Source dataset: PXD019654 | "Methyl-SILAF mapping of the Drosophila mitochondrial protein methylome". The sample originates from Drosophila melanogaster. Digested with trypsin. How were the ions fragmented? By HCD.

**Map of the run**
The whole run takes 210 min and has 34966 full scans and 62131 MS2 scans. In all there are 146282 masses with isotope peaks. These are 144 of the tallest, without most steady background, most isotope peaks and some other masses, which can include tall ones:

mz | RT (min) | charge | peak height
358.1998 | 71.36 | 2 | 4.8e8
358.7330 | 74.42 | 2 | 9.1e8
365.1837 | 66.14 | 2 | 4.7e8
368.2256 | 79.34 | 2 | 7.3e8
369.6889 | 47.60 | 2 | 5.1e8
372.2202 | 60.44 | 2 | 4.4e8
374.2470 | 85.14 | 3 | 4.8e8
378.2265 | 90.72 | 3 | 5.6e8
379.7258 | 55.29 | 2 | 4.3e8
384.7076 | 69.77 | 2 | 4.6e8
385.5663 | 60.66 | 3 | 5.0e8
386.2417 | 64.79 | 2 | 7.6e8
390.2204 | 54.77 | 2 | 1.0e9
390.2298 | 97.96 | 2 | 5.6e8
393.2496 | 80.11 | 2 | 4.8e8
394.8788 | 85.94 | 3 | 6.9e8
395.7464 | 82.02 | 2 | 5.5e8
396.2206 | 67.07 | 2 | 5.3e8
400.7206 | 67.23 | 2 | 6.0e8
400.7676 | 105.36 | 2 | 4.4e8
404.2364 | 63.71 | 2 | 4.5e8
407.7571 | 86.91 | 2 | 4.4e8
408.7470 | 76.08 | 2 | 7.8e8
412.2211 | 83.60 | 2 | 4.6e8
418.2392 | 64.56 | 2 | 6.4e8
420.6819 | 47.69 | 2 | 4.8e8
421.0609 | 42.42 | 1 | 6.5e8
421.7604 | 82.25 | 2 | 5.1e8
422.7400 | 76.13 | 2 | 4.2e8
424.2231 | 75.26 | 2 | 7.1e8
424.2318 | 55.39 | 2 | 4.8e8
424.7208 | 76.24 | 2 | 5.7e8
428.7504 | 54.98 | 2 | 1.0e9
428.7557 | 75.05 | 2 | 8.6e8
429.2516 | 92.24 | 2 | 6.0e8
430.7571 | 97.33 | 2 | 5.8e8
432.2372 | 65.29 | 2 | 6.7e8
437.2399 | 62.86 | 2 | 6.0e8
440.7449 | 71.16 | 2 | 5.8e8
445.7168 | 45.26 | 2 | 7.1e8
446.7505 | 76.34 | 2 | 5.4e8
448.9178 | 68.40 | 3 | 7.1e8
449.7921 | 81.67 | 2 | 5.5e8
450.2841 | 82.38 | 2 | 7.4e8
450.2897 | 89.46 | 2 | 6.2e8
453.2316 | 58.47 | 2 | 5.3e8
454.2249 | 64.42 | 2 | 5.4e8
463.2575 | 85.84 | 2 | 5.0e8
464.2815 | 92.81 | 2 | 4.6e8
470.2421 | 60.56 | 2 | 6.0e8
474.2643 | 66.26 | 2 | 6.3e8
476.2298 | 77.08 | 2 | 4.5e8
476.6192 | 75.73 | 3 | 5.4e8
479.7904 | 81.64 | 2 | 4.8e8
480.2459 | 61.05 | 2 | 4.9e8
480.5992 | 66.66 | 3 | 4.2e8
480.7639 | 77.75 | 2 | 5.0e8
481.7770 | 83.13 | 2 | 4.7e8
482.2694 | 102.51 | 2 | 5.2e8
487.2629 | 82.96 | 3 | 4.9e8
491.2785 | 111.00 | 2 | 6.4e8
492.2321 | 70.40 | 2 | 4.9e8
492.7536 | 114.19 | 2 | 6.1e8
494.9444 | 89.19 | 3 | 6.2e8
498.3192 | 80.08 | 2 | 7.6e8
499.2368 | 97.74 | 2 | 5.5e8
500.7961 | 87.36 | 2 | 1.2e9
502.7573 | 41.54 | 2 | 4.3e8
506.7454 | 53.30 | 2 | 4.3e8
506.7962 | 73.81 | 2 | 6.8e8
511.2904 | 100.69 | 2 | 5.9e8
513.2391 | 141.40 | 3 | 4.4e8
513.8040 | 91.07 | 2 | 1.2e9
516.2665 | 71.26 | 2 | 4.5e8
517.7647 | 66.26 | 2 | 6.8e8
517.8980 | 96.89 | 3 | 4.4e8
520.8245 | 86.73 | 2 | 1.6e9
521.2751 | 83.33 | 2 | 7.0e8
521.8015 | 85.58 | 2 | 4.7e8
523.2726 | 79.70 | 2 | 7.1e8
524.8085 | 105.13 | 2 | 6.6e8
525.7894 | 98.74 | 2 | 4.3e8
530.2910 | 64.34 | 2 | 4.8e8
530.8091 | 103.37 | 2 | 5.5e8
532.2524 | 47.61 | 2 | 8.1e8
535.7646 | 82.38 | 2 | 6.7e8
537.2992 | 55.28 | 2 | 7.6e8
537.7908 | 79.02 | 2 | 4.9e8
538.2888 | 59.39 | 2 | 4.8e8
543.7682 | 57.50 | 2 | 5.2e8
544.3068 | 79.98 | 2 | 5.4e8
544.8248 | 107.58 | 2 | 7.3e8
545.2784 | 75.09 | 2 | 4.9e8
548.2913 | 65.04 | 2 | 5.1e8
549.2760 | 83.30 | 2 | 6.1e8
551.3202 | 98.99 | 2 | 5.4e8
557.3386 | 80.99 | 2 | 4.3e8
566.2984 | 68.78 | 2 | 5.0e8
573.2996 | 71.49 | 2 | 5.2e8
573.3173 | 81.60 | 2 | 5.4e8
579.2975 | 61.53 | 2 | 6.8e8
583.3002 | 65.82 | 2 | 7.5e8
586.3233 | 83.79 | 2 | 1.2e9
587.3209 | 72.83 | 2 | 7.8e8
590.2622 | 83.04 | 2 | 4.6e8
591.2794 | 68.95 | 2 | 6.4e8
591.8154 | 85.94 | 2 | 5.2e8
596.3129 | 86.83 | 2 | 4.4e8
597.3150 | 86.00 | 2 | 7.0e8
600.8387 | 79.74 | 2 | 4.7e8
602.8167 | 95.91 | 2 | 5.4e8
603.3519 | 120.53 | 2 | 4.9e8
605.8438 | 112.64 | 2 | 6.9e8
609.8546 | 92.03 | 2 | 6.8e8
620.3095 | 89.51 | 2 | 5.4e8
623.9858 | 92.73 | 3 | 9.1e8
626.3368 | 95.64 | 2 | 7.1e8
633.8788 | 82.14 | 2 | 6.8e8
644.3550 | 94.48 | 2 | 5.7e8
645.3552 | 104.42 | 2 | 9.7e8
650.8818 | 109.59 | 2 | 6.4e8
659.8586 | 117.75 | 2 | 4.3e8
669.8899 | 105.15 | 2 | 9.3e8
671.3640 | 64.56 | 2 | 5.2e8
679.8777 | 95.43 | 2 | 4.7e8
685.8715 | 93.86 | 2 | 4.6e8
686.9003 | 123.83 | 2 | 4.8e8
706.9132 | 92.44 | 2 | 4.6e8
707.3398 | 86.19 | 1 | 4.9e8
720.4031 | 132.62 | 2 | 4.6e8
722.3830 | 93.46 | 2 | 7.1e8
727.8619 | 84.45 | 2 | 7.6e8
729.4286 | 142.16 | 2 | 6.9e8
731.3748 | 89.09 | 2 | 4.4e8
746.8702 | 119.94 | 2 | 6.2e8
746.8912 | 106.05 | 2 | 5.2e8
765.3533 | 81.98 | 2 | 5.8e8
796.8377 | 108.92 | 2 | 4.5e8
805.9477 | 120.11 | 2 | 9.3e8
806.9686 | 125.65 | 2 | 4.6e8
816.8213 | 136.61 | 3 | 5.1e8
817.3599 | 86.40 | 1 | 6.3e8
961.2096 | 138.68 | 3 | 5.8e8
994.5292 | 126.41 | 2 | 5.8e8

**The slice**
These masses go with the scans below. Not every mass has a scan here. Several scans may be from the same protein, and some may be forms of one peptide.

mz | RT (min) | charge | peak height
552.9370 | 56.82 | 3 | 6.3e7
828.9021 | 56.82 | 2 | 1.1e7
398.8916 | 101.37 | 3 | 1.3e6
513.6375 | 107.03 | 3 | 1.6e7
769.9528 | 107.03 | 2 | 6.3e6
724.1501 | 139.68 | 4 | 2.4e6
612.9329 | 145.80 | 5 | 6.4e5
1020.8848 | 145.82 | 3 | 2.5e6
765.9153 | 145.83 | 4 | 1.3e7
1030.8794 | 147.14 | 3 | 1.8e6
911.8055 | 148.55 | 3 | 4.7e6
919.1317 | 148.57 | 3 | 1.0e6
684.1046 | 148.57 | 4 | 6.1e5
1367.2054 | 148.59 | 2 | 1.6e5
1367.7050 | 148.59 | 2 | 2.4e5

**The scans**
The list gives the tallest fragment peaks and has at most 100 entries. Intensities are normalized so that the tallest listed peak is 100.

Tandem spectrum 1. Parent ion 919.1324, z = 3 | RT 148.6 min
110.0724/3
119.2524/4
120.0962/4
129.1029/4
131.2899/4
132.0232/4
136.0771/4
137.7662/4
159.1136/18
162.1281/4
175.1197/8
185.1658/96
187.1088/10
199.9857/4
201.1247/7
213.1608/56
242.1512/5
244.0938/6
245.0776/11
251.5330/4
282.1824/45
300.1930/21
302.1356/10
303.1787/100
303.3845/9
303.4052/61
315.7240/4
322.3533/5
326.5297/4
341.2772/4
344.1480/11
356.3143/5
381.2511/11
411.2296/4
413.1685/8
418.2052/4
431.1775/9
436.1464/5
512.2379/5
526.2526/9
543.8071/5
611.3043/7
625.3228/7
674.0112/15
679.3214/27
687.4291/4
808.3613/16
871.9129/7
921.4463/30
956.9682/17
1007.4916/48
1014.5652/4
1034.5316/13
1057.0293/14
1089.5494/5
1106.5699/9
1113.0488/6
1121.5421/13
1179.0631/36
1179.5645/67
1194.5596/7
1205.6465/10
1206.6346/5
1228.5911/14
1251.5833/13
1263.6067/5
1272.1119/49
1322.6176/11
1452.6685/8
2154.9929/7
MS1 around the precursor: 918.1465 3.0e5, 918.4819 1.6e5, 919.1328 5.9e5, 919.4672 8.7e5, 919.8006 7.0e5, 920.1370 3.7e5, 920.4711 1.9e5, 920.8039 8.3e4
Assigned peaks: nothing assigned
Hits: none found

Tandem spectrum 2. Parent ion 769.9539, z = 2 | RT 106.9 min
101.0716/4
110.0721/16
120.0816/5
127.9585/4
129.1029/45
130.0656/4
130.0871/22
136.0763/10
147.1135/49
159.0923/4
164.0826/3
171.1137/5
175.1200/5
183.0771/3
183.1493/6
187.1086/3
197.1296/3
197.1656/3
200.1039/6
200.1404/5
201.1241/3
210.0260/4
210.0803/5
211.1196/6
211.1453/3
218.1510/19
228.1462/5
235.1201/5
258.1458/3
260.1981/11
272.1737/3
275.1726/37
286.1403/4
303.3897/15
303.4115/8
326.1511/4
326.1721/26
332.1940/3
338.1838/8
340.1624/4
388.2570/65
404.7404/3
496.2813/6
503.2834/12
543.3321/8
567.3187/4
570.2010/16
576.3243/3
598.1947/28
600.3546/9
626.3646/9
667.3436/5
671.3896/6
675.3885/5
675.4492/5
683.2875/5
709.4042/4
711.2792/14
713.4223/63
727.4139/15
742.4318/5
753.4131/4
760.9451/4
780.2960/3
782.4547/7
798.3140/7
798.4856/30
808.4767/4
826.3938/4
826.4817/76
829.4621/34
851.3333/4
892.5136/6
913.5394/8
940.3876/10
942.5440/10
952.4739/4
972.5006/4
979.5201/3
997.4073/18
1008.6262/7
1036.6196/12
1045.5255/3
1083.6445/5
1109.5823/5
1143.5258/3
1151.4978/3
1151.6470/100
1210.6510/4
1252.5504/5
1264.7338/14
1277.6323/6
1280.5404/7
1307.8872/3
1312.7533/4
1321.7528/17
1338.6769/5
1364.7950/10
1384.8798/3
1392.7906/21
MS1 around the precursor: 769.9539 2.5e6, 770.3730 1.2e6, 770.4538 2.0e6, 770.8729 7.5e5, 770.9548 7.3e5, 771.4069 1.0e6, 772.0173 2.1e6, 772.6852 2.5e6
Assigned peaks: 147.11 y1 +K, 218.15 y2 +A, 275.17 y3 +G, 388.26 y4 +L, 503.28 y5 +D, 713.42 y7 +PL, 913.54 y9 +TV, 1083.64 y11 +GL, 228.15 b2 +AR, 626.36 b6, 727.41 b7 +T, 826.48 b8 +V, 1036.62 b10 +PL, 1151.65 b11 +D, 576.32 b11 2+, 1264.73 b12 +L, 1321.75 b13 +G, 1392.79 b14 +A, 129.10 y1-H2O, 130.09 y1-NH3, 200.14 y2-H2O, 201.12 y2-NH3, 258.15 y3-NH3, 211.12 b2-NH3, 340.16 b3-NH3, 709.40 b7-H2O, 808.48 b8-H2O, 404.74 b8-H2O 2+, 567.32 b11-H2O 2+, 798.49 a8, 1008.63 a10, 1364.80 a14, 760.95 precursor-H2O 2+, 171.11 internal-GL, 183.15 internal-PL-CO, 197.13 internal-VP, 211.15 internal-PL, 286.14 internal-EVG, 326.17 internal-PLD, 496.28 internal-PLDLG
Hits:
1) AREVGLTVPLDLGAK | very high, 99%
From: D-2-hydroxyglutarate dehydrogenase, mitochondrial (CG3835, A0A0F6QCQ6)

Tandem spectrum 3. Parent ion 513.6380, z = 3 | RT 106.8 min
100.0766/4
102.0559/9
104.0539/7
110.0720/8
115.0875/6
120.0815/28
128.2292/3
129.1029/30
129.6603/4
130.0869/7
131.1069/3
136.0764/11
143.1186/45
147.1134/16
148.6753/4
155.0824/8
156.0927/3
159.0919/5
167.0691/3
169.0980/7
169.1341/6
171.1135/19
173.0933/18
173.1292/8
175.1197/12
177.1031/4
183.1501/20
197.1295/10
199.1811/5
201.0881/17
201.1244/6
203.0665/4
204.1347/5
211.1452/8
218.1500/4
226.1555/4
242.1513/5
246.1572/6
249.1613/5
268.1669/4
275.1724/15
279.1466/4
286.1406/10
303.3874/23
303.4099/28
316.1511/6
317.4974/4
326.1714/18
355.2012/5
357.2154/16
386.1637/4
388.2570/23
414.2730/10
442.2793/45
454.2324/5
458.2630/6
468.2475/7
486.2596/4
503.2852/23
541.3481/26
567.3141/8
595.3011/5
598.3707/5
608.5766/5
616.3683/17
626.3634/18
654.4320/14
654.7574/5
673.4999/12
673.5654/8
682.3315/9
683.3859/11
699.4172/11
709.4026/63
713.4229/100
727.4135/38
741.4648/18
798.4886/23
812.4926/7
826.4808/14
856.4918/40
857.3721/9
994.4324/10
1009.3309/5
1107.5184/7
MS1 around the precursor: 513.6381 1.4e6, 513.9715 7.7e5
Same neutral mass as scan 2, in a different charge state and at about the same time. The peaks in common include scan 2's b7, b8, y1, y2, y3, y4, y5 and y7.
Assigned peaks: 147.11 y1 +K, 218.15 y2 +A, 275.17 y3 +G, 388.26 y4 +L, 503.29 y5 +D, 616.37 y6 +L, 713.42 y7 +P, 357.22 y7 2+, 812.49 y8 +V, 626.36 b6, 727.41 b7 +T, 826.48 b8 +V, 129.10 y1-H2O, 130.09 y1-NH3, 201.12 y2-NH3, 486.26 y5-NH3, 709.40 b7-H2O, 355.20 b7-H2O 2+, 598.37 a6, 699.42 a7, 798.49 a8, 242.15 internal-LGA, 326.17 internal-PLD, 567.31 internal-PLDLGA, 102.06 immonium E
Hits:
1) AREVGLTVPLDLGAK | very high, 99%
From: D-2-hydroxyglutarate dehydrogenase, mitochondrial (CG3835, A0A0F6QCQ6)
Further peaks fit a co-eluting peptide: AVDSLVPIGR (2+), giving 171.11 b2, 175.12 y1, 286.14 b3, 442.28 y4, 541.35 y5, 654.43 y6, 741.46 y7, 856.49 y8

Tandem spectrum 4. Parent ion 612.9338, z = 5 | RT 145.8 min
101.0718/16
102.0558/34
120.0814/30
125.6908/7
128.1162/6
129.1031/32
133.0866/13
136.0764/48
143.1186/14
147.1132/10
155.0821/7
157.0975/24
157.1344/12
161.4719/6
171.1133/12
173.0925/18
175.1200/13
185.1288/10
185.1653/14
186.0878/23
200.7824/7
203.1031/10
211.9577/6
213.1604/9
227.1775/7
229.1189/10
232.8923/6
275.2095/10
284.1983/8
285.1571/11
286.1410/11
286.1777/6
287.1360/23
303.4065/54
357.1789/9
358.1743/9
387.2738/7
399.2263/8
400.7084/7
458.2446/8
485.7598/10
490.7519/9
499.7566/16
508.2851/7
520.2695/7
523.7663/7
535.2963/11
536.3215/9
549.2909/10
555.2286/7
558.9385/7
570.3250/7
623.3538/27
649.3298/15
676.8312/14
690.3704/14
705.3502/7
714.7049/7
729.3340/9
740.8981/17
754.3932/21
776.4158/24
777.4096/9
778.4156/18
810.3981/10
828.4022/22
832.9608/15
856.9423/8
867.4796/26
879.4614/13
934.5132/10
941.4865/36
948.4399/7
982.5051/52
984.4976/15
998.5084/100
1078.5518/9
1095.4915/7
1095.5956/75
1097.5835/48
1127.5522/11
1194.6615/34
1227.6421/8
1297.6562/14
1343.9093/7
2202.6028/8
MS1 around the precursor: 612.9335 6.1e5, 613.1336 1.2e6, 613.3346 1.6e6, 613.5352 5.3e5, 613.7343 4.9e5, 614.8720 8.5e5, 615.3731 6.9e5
Assigned peaks: 147.11 y1 +K, 275.21 y2 +K, 536.32 y4 +NF, 623.35 y5 +S, 754.39 y6 +M, 867.48 y7 +L, 982.51 y8 +D, 1095.60 y9 +L, 1194.66 y10 +V, 690.37 y12 2+ +GQ, 740.90 y13 2+ +T, 776.42 y14 2+ +A, 832.96 y15 2+ +L, 729.33 b7, 828.40 b8 +V, 941.49 b9 +L, 998.51 b10 +G, 499.76 b10 2+, 1097.58 b11 +V, 549.29 b11 2+, 1297.66 b13 +EA, 649.33 b13 2+, 129.10 y1-H2O, 810.40 b8-H2O, 490.75 b10-H2O 2+, 143.12 internal-LG-CO, 155.08 internal-AT-H2O, 157.10 internal-GV, 157.13 internal-LA-CO, 171.11 internal-LG, 173.09 internal-AT, 185.13 internal-LA, 185.17 internal-VL-CO, 186.09 internal-GQ, 213.16 internal-VL, 229.12 internal-VE, 284.20 internal-AVL, 285.16 internal-GNL, 286.14 internal-GVE, 286.18 internal-LAT, 287.14 internal-TGQ, 357.18 internal-GVEA, 358.17 internal-ATGQ, 399.23 internal-LGVE, 101.07 immonium Q, 102.06 immonium E, 120.08 immonium F, 136.08 immonium Y
Hits:
1) YGNLHGSVLGVEAVLATGQVLDLMSNFKK | very high, 99%
From: D-2-hydroxyglutarate dehydrogenase, mitochondrial (CG3835, A0A0F6QCQ6)

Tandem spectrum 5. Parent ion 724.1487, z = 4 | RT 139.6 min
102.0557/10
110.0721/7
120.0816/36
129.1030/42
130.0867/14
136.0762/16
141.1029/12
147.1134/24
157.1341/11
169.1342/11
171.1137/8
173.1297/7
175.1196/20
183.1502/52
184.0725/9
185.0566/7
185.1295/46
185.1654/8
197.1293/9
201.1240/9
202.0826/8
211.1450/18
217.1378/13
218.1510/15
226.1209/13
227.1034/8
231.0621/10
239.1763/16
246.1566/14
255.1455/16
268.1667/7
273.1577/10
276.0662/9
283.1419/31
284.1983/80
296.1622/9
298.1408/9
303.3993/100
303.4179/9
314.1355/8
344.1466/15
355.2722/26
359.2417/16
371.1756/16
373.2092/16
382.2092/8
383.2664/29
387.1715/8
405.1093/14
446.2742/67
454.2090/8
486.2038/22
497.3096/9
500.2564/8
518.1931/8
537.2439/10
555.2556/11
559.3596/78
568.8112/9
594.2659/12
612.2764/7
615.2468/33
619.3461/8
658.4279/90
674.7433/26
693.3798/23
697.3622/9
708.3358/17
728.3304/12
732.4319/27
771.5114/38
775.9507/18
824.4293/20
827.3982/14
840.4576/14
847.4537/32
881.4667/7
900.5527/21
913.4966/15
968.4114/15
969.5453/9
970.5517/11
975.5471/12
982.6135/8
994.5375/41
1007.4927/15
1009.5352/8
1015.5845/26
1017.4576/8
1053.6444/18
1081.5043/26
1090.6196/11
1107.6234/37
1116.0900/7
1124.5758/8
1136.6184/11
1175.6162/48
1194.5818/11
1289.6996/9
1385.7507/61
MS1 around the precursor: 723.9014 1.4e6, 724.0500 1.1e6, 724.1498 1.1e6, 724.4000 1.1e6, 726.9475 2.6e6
Assigned peaks: 175.12 y1 +R, 246.16 y2 +A, 359.24 y3 +L, 446.27 y4 +S, 559.36 y5 +L, 658.43 y6 +V, 771.51 y7 +I, 900.55 y8 +E, 1015.58 y9 +D, 1175.62 y10 +C[+57.0215], 1385.75 y12 +PI, 693.38 y12 2+, 185.13 b2 +LA, 284.20 b3 +V, 383.27 b4 +V, 994.54 b11, 1107.62 b12 +L, 157.13 a2, 355.27 a4, 184.07 internal-GGS-H2O, 202.08 internal-GGS, 283.14 internal-PQG, 371.18 internal-PIC[+57.0215], 382.21 internal-VPQG, 405.11 internal-C[+57.0215]DE, 454.21 internal-PQGGN, 486.20 internal-PIC[+57.0215]D, 518.19 internal-IC[+57.0215]DE, 555.26 internal-PQGGNT, 615.25 internal-PIC[+57.0215]DE, 728.33 internal-PIC[+57.0215]DEI, 102.06 immonium E
Hits:
1) LAVVPQGGNTGLVGGSVPIC[+57.0215]DEIVLSLAR at M+2 | high, 90%
2) LAVVPQGGN[+0.9840]TGLVGGSVPIC[+57.0215]DEIVLSLAR at M+1 | very low, 5%
From: D-2-hydroxyglutarate dehydrogenase, mitochondrial (CG3835, A0A0F6QCQ6)

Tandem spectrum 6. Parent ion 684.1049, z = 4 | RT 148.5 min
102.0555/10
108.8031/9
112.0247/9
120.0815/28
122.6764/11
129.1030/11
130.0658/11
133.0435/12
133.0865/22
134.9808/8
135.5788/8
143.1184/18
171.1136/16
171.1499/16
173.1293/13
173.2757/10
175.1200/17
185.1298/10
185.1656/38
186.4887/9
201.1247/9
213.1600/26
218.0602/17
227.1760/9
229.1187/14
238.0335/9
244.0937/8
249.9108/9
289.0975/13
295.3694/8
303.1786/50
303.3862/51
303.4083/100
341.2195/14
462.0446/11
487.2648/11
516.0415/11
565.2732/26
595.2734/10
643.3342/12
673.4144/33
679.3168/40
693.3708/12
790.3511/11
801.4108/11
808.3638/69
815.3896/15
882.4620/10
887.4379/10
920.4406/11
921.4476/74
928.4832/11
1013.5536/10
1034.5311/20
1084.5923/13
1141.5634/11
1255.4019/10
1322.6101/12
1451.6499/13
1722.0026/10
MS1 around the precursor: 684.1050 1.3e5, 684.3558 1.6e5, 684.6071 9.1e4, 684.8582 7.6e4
Assigned peaks: 175.12 y1 +R, 303.18 y2 +Q, 565.27 y4 +FD, 679.32 y5 +N, 808.36 y6 +E, 921.45 y7 +L, 1034.53 y8 +I, 1322.61 y11 +AGC[+57.0215], 1451.65 y12 +E, 213.16 b2 +VL, 643.33 b6, 1013.55 b10, 1084.59 b11 +A, 790.35 y6-H2O, 882.46 b9-H2O, 185.17 a2, 143.12 internal-GI-CO, 171.11 internal-GI, 173.13 internal-LS-CO, 185.13 internal-IA, 201.12 internal-LS, 218.06 internal-GC[+57.0215], 227.18 internal-IL, 229.12 internal-EV, 244.09 internal-EN, 289.10 internal-AGC[+57.0215], 341.22 internal-GIAV, 102.06 immonium E, 120.08 immonium F, 133.04 immonium C(cam)
Hits:
1) VLSVDEVTGIAVVEAGC[+57.0215]ILENFDQR | very high, 99%
From: D-2-hydroxyglutarate dehydrogenase, mitochondrial (CG3835, A0A0F6QCQ6)

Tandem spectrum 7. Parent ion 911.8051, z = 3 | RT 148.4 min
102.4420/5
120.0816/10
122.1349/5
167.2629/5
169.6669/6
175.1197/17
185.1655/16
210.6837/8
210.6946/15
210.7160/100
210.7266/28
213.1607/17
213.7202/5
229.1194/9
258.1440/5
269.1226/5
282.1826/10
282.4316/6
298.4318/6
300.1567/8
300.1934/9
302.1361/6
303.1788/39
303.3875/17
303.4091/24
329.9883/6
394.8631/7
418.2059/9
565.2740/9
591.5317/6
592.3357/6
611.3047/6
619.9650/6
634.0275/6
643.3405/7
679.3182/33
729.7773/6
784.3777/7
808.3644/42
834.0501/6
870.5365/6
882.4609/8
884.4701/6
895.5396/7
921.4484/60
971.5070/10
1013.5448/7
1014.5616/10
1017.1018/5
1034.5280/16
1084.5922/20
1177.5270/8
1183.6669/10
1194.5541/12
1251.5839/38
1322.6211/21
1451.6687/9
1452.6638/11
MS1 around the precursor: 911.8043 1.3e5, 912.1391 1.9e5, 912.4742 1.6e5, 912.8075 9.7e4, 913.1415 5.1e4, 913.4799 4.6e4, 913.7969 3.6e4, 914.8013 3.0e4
The same neutral mass as scan 6, in a different charge state and at about the same time. Shared peaks include that scan's y2, y4, y5, y6, y7, y8, y11 and y12.
Assigned peaks: 175.12 y1 +R, 303.18 y2 +Q, 418.21 y3 +D, 565.27 y4 +F, 679.32 y5 +N, 808.36 y6 +E, 921.45 y7 +L, 1034.53 y8 +I, 1194.55 y9 +C[+57.0215], 1251.58 y10 +G, 1322.62 y11 +A, 1451.67 y12 +E, 213.16 b2 +VL, 300.19 b3 +S, 1013.54 b10, 1084.59 b11 +A, 1183.67 b12 +V, 1177.53 y9-NH3, 282.18 b3-H2O, 882.46 b9-H2O, 185.17 a2, 229.12 internal-EV, 258.14 internal-VTG, 300.16 internal-VEA, 302.14 internal-SVD, 120.08 immonium F, 1452.66 y12 13C
Hits:
1) VLSVDEVTGIAVVEAGC[+57.0215]ILENFDQR | very high, 99%
From: D-2-hydroxyglutarate dehydrogenase, mitochondrial (CG3835, A0A0F6QCQ6)

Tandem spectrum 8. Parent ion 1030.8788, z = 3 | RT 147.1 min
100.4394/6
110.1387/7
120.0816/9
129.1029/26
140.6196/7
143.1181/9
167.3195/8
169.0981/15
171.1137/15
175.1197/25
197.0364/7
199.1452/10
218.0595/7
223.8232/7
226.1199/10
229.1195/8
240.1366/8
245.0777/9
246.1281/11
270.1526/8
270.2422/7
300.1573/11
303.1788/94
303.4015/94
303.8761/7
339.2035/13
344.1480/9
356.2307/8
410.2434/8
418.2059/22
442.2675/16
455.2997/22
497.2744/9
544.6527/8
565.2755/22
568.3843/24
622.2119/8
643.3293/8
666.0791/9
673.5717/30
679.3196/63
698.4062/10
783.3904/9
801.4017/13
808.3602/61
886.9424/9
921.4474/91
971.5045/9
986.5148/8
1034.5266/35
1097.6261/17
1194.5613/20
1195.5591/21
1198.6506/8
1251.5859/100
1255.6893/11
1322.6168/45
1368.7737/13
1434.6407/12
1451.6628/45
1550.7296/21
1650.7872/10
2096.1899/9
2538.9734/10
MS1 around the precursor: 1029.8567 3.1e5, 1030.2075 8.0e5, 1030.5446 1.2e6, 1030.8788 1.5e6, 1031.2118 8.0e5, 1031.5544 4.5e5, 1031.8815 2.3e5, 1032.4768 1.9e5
Assigned peaks: 175.12 y1 +R, 303.18 y2 +Q, 418.21 y3 +D, 565.28 y4 +F, 679.32 y5 +N, 808.36 y6 +E, 921.45 y7 +L, 1034.53 y8 +I, 1194.56 y9 +C[+57.0215], 1251.59 y10 +G, 1322.62 y11 +A, 1451.66 y12 +E, 1550.73 y13 +V, 356.23 b3 +LNK, 455.30 b4 +V, 568.38 b5 +L, 1097.63 b10, 1255.69 b12 +TG, 1368.77 b13 +I, 1434.64 y12-NH3, 339.20 b3-NH3, 143.12 internal-GI-CO, 171.11 internal-GI, 199.15 internal-VV, 218.06 internal-GC[+57.0215], 229.12 internal-EV, 245.08 internal-DE, 300.16 internal-VEA, 344.15 internal-VDE, 120.08 immonium F, 1195.56 y9 13C
Hits:
1) LNKVLSVDEVTGIAVVEAGC[+57.0215]ILENFDQR at M+2 | very high, 99%
From: D-2-hydroxyglutarate dehydrogenase, mitochondrial (CG3835, A0A0F6QCQ6)

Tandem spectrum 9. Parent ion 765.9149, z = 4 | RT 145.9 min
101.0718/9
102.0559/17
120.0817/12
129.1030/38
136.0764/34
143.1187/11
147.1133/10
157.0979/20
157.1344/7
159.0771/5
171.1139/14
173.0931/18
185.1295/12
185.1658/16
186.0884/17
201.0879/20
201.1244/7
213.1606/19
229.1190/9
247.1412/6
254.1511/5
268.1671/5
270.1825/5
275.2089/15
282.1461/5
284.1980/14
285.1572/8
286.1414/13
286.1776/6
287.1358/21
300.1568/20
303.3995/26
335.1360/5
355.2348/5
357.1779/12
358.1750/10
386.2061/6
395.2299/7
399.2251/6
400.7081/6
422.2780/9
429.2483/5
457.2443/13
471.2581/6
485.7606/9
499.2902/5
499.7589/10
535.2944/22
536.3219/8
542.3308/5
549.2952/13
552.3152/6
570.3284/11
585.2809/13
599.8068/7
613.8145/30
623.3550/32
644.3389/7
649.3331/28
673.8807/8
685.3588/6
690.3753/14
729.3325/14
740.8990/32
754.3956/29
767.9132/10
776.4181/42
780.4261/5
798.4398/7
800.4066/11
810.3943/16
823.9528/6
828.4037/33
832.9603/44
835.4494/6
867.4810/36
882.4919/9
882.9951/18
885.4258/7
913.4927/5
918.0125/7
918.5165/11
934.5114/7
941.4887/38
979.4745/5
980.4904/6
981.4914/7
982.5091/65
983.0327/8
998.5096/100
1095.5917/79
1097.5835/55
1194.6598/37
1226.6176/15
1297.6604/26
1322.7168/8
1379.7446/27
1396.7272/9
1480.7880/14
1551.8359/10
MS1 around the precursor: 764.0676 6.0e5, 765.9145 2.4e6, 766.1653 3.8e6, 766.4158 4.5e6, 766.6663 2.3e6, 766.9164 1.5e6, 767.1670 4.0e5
Same neutral mass as scan 4, in a different charge state and at about the same time. Recurring here: that scan's y7, y8, y9, y10, y12 2+, y13 2+, y14 2+ and y15 2+.
Assigned peaks: 147.11 y1 +K, 275.21 y2 +K, 422.28 y3 +F, 536.32 y4 +N, 623.36 y5 +S, 754.40 y6 +M, 867.48 y7 +L, 982.51 y8 +D, 1095.59 y9 +L, 1194.66 y10 +V, 1322.72 y11 +Q, 1379.74 y12 +G, 690.38 y12 2+, 1480.79 y13 +T, 740.90 y13 2+, 1551.84 y14 +A, 776.42 y14 2+, 832.96 y15 2+ +L, 882.49 y16 2+ +V, 918.01 y17 2+ +A, 335.14 b3 +YGN, 585.28 b5 +LH, 729.33 b7 +GS, 828.40 b8 +V, 941.49 b9 +L, 998.51 b10 +G, 499.76 b10 2+, 1097.58 b11 +V, 549.30 b11 2+, 1226.62 b12 +E, 613.81 b12 2+, 1297.66 b13 +A, 649.33 b13 2+, 1396.73 b14 +V, 129.10 y1-H2O, 823.95 y15-H2O 2+, 810.39 b8-H2O, 980.49 b10-H2O, 981.49 b10-NH3, 800.41 a8, 913.49 a9, 143.12 internal-LG-CO, 157.10 internal-GV, 157.13 internal-LA-CO, 159.08 internal-TG, 171.11 internal-LG, 173.09 internal-AT, 185.13 internal-LA, 185.17 internal-VL-CO, 186.09 internal-GQ, 201.09 internal-EA, 201.12 internal-VE-CO, 213.16 internal-VL, 229.12 internal-VE, 268.17 internal-LAT-H2O, 270.18 internal-VLG, 282.15 internal-VEA-H2O, 284.20 internal-AVL, 285.16 internal-GNL, 286.14 internal-GVE, 286.18 internal-LAT, 287.14 internal-TGQ, 300.16 internal-VEA, 355.23 internal-AVLA, 357.18 internal-GVEA, 358.18 internal-ATGQ, 386.21 internal-TGQV, 399.23 internal-LGVE, 101.07 immonium Q, 102.06 immonium E, 120.08 immonium F, 136.08 immonium Y, 883.00 y16 2+ 13C, 918.52 y17 2+ 13C
Hits:
1) YGNLHGSVLGVEAVLATGQVLDLMSNFKK | very high, 99%
From: D-2-hydroxyglutarate dehydrogenase, mitochondrial (CG3835, A0A0F6QCQ6)

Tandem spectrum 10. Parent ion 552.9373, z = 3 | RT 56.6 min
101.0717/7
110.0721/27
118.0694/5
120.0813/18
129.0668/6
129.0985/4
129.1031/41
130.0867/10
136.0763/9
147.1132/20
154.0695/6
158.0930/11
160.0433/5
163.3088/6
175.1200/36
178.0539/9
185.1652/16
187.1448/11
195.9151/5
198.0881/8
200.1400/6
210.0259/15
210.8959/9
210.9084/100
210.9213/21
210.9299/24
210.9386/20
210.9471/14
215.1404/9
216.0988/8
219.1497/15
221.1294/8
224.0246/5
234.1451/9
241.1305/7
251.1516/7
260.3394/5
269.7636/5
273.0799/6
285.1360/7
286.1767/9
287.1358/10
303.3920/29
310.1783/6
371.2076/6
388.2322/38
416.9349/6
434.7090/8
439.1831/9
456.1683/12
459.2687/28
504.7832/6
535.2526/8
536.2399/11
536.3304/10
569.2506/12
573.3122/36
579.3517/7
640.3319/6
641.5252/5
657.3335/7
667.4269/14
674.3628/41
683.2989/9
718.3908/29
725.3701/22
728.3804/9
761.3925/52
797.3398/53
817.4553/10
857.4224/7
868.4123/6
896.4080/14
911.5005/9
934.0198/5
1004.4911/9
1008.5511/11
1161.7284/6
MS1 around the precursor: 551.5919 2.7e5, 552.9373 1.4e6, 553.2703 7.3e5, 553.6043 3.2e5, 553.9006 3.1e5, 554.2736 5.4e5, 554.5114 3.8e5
Assigned peaks: 175.12 y1 +R, 388.23 y4 +GGV, 459.27 y5 +A, 573.31 y6 +N, 674.36 y7 +T, 761.39 y8 +S, 456.17 b4, 569.25 b5 +I, 683.30 b7 +GG, 797.34 b8 +N, 896.41 b9 +V, 158.09 y1-NH3, 371.21 y4-NH3, 657.33 y7-NH3, 868.41 a9, 287.14 internal-TNA, 110.07 immonium H
Hits:
1) ASC[+57.0215]HIGGNVSTNAGGVR | very high, 99%
From: D-2-hydroxyglutarate dehydrogenase, mitochondrial (CG3835, A0A0F6QCQ6)

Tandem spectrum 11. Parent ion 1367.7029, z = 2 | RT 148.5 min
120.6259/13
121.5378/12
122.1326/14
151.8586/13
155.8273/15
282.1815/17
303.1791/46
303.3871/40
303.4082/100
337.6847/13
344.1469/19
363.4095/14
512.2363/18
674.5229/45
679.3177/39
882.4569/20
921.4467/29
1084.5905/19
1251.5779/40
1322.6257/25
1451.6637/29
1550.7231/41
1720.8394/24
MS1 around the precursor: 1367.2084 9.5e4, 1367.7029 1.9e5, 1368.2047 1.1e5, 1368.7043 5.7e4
Assigned peaks: 303.18 y2 +QR, 679.32 y5 +NFD, 921.45 y7 +LE, 1251.58 y10 +GC[+57.0215]I, 1322.63 y11 +A, 1451.66 y12 +E, 1550.72 y13 +V, 1720.84 y15 +AV, 1084.59 b11, 282.18 b3-H2O, 882.46 b9-H2O, 344.15 internal-VDE
Hits:
1) VLSVDEVTGIAVVEAGC[+57.0215]ILENFDQR at M+1 | high, 90%
From: D-2-hydroxyglutarate dehydrogenase, mitochondrial (CG3835, A0A0F6QCQ6)

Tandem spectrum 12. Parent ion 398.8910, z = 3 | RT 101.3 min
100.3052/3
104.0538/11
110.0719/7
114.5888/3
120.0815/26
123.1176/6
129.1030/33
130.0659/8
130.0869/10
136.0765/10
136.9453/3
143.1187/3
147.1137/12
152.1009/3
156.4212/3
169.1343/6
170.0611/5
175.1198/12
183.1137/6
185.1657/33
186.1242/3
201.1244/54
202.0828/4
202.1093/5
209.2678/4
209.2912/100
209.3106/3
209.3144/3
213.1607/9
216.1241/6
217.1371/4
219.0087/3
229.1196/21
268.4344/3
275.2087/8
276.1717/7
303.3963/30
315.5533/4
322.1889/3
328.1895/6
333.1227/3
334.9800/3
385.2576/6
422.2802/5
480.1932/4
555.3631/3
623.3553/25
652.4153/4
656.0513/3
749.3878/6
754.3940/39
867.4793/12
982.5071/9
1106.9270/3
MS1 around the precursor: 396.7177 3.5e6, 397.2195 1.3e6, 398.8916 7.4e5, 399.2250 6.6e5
Against scan 9, the neutral mass is about 1865.98 Da lighter. The peaks in common include scan 9's y1, y2, y3, y5, y6, y7 and y8.
Assigned peaks: 147.11 y1 +K, 275.21 y2 +K, 422.28 y3 +F, 623.36 y5 +SN, 754.39 y6 +M, 867.48 y7 +L, 982.51 y8 +D, 213.16 b2 +VL, 328.19 b3 +D, 129.10 y1-H2O, 130.09 y1-NH3, 185.17 a2, 333.12 internal-MSN, 480.19 internal-MSNF, 104.05 immonium M, 120.08 immonium F
Hits:
1) VLDLMSNFKK | very high, 99%
From: D-2-hydroxyglutarate dehydrogenase, mitochondrial (CG3835, A0A0F6QCQ6)

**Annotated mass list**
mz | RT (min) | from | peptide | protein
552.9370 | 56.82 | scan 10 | ASC[+57.0215]HIGGNVSTNAGGVR | D-2-hydroxyglutarate dehydrogenase, mitochondrial (A0A0F6QCQ6)
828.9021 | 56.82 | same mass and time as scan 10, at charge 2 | ASC[+57.0215]HIGGNVSTNAGGVR | D-2-hydroxyglutarate dehydrogenase, mitochondrial (A0A0F6QCQ6)
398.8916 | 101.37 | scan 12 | VLDLMSNFKK | D-2-hydroxyglutarate dehydrogenase, mitochondrial (A0A0F6QCQ6)
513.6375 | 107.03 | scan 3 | AREVGLTVPLDLGAK | D-2-hydroxyglutarate dehydrogenase, mitochondrial (A0A0F6QCQ6)
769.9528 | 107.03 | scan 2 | AREVGLTVPLDLGAK | D-2-hydroxyglutarate dehydrogenase, mitochondrial (A0A0F6QCQ6)
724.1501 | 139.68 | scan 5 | LAVVPQGGNTGLVGGSVPIC[+57.0215]DEIVLSLAR at M+2 | D-2-hydroxyglutarate dehydrogenase, mitochondrial (A0A0F6QCQ6)
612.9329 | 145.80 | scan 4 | YGNLHGSVLGVEAVLATGQVLDLMSNFKK | D-2-hydroxyglutarate dehydrogenase, mitochondrial (A0A0F6QCQ6)
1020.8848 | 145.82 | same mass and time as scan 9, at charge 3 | YGNLHGSVLGVEAVLATGQVLDLMSNFKK | D-2-hydroxyglutarate dehydrogenase, mitochondrial (A0A0F6QCQ6)
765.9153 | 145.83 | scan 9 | YGNLHGSVLGVEAVLATGQVLDLMSNFKK | D-2-hydroxyglutarate dehydrogenase, mitochondrial (A0A0F6QCQ6)
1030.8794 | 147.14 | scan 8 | LNKVLSVDEVTGIAVVEAGC[+57.0215]ILENFDQR at M+2 | D-2-hydroxyglutarate dehydrogenase, mitochondrial (A0A0F6QCQ6)
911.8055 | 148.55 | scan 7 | VLSVDEVTGIAVVEAGC[+57.0215]ILENFDQR | D-2-hydroxyglutarate dehydrogenase, mitochondrial (A0A0F6QCQ6)
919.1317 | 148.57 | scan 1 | unassigned | -
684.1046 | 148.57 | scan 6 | VLSVDEVTGIAVVEAGC[+57.0215]ILENFDQR | D-2-hydroxyglutarate dehydrogenase, mitochondrial (A0A0F6QCQ6)
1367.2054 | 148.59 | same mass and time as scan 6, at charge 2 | VLSVDEVTGIAVVEAGC[+57.0215]ILENFDQR | D-2-hydroxyglutarate dehydrogenase, mitochondrial (A0A0F6QCQ6)
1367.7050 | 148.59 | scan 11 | VLSVDEVTGIAVVEAGC[+57.0215]ILENFDQR at M+1 | D-2-hydroxyglutarate dehydrogenase, mitochondrial (A0A0F6QCQ6)

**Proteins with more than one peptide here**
- Scans 2, 3, 4, 5, 6, 7, 8, 9, 10, 11 and 12: 7 peptides of D-2-hydroxyglutarate dehydrogenase, mitochondrial (CG3835, A0A0F6QCQ6). These scans cover residues 138-226 and 230-258 of its 533 residues.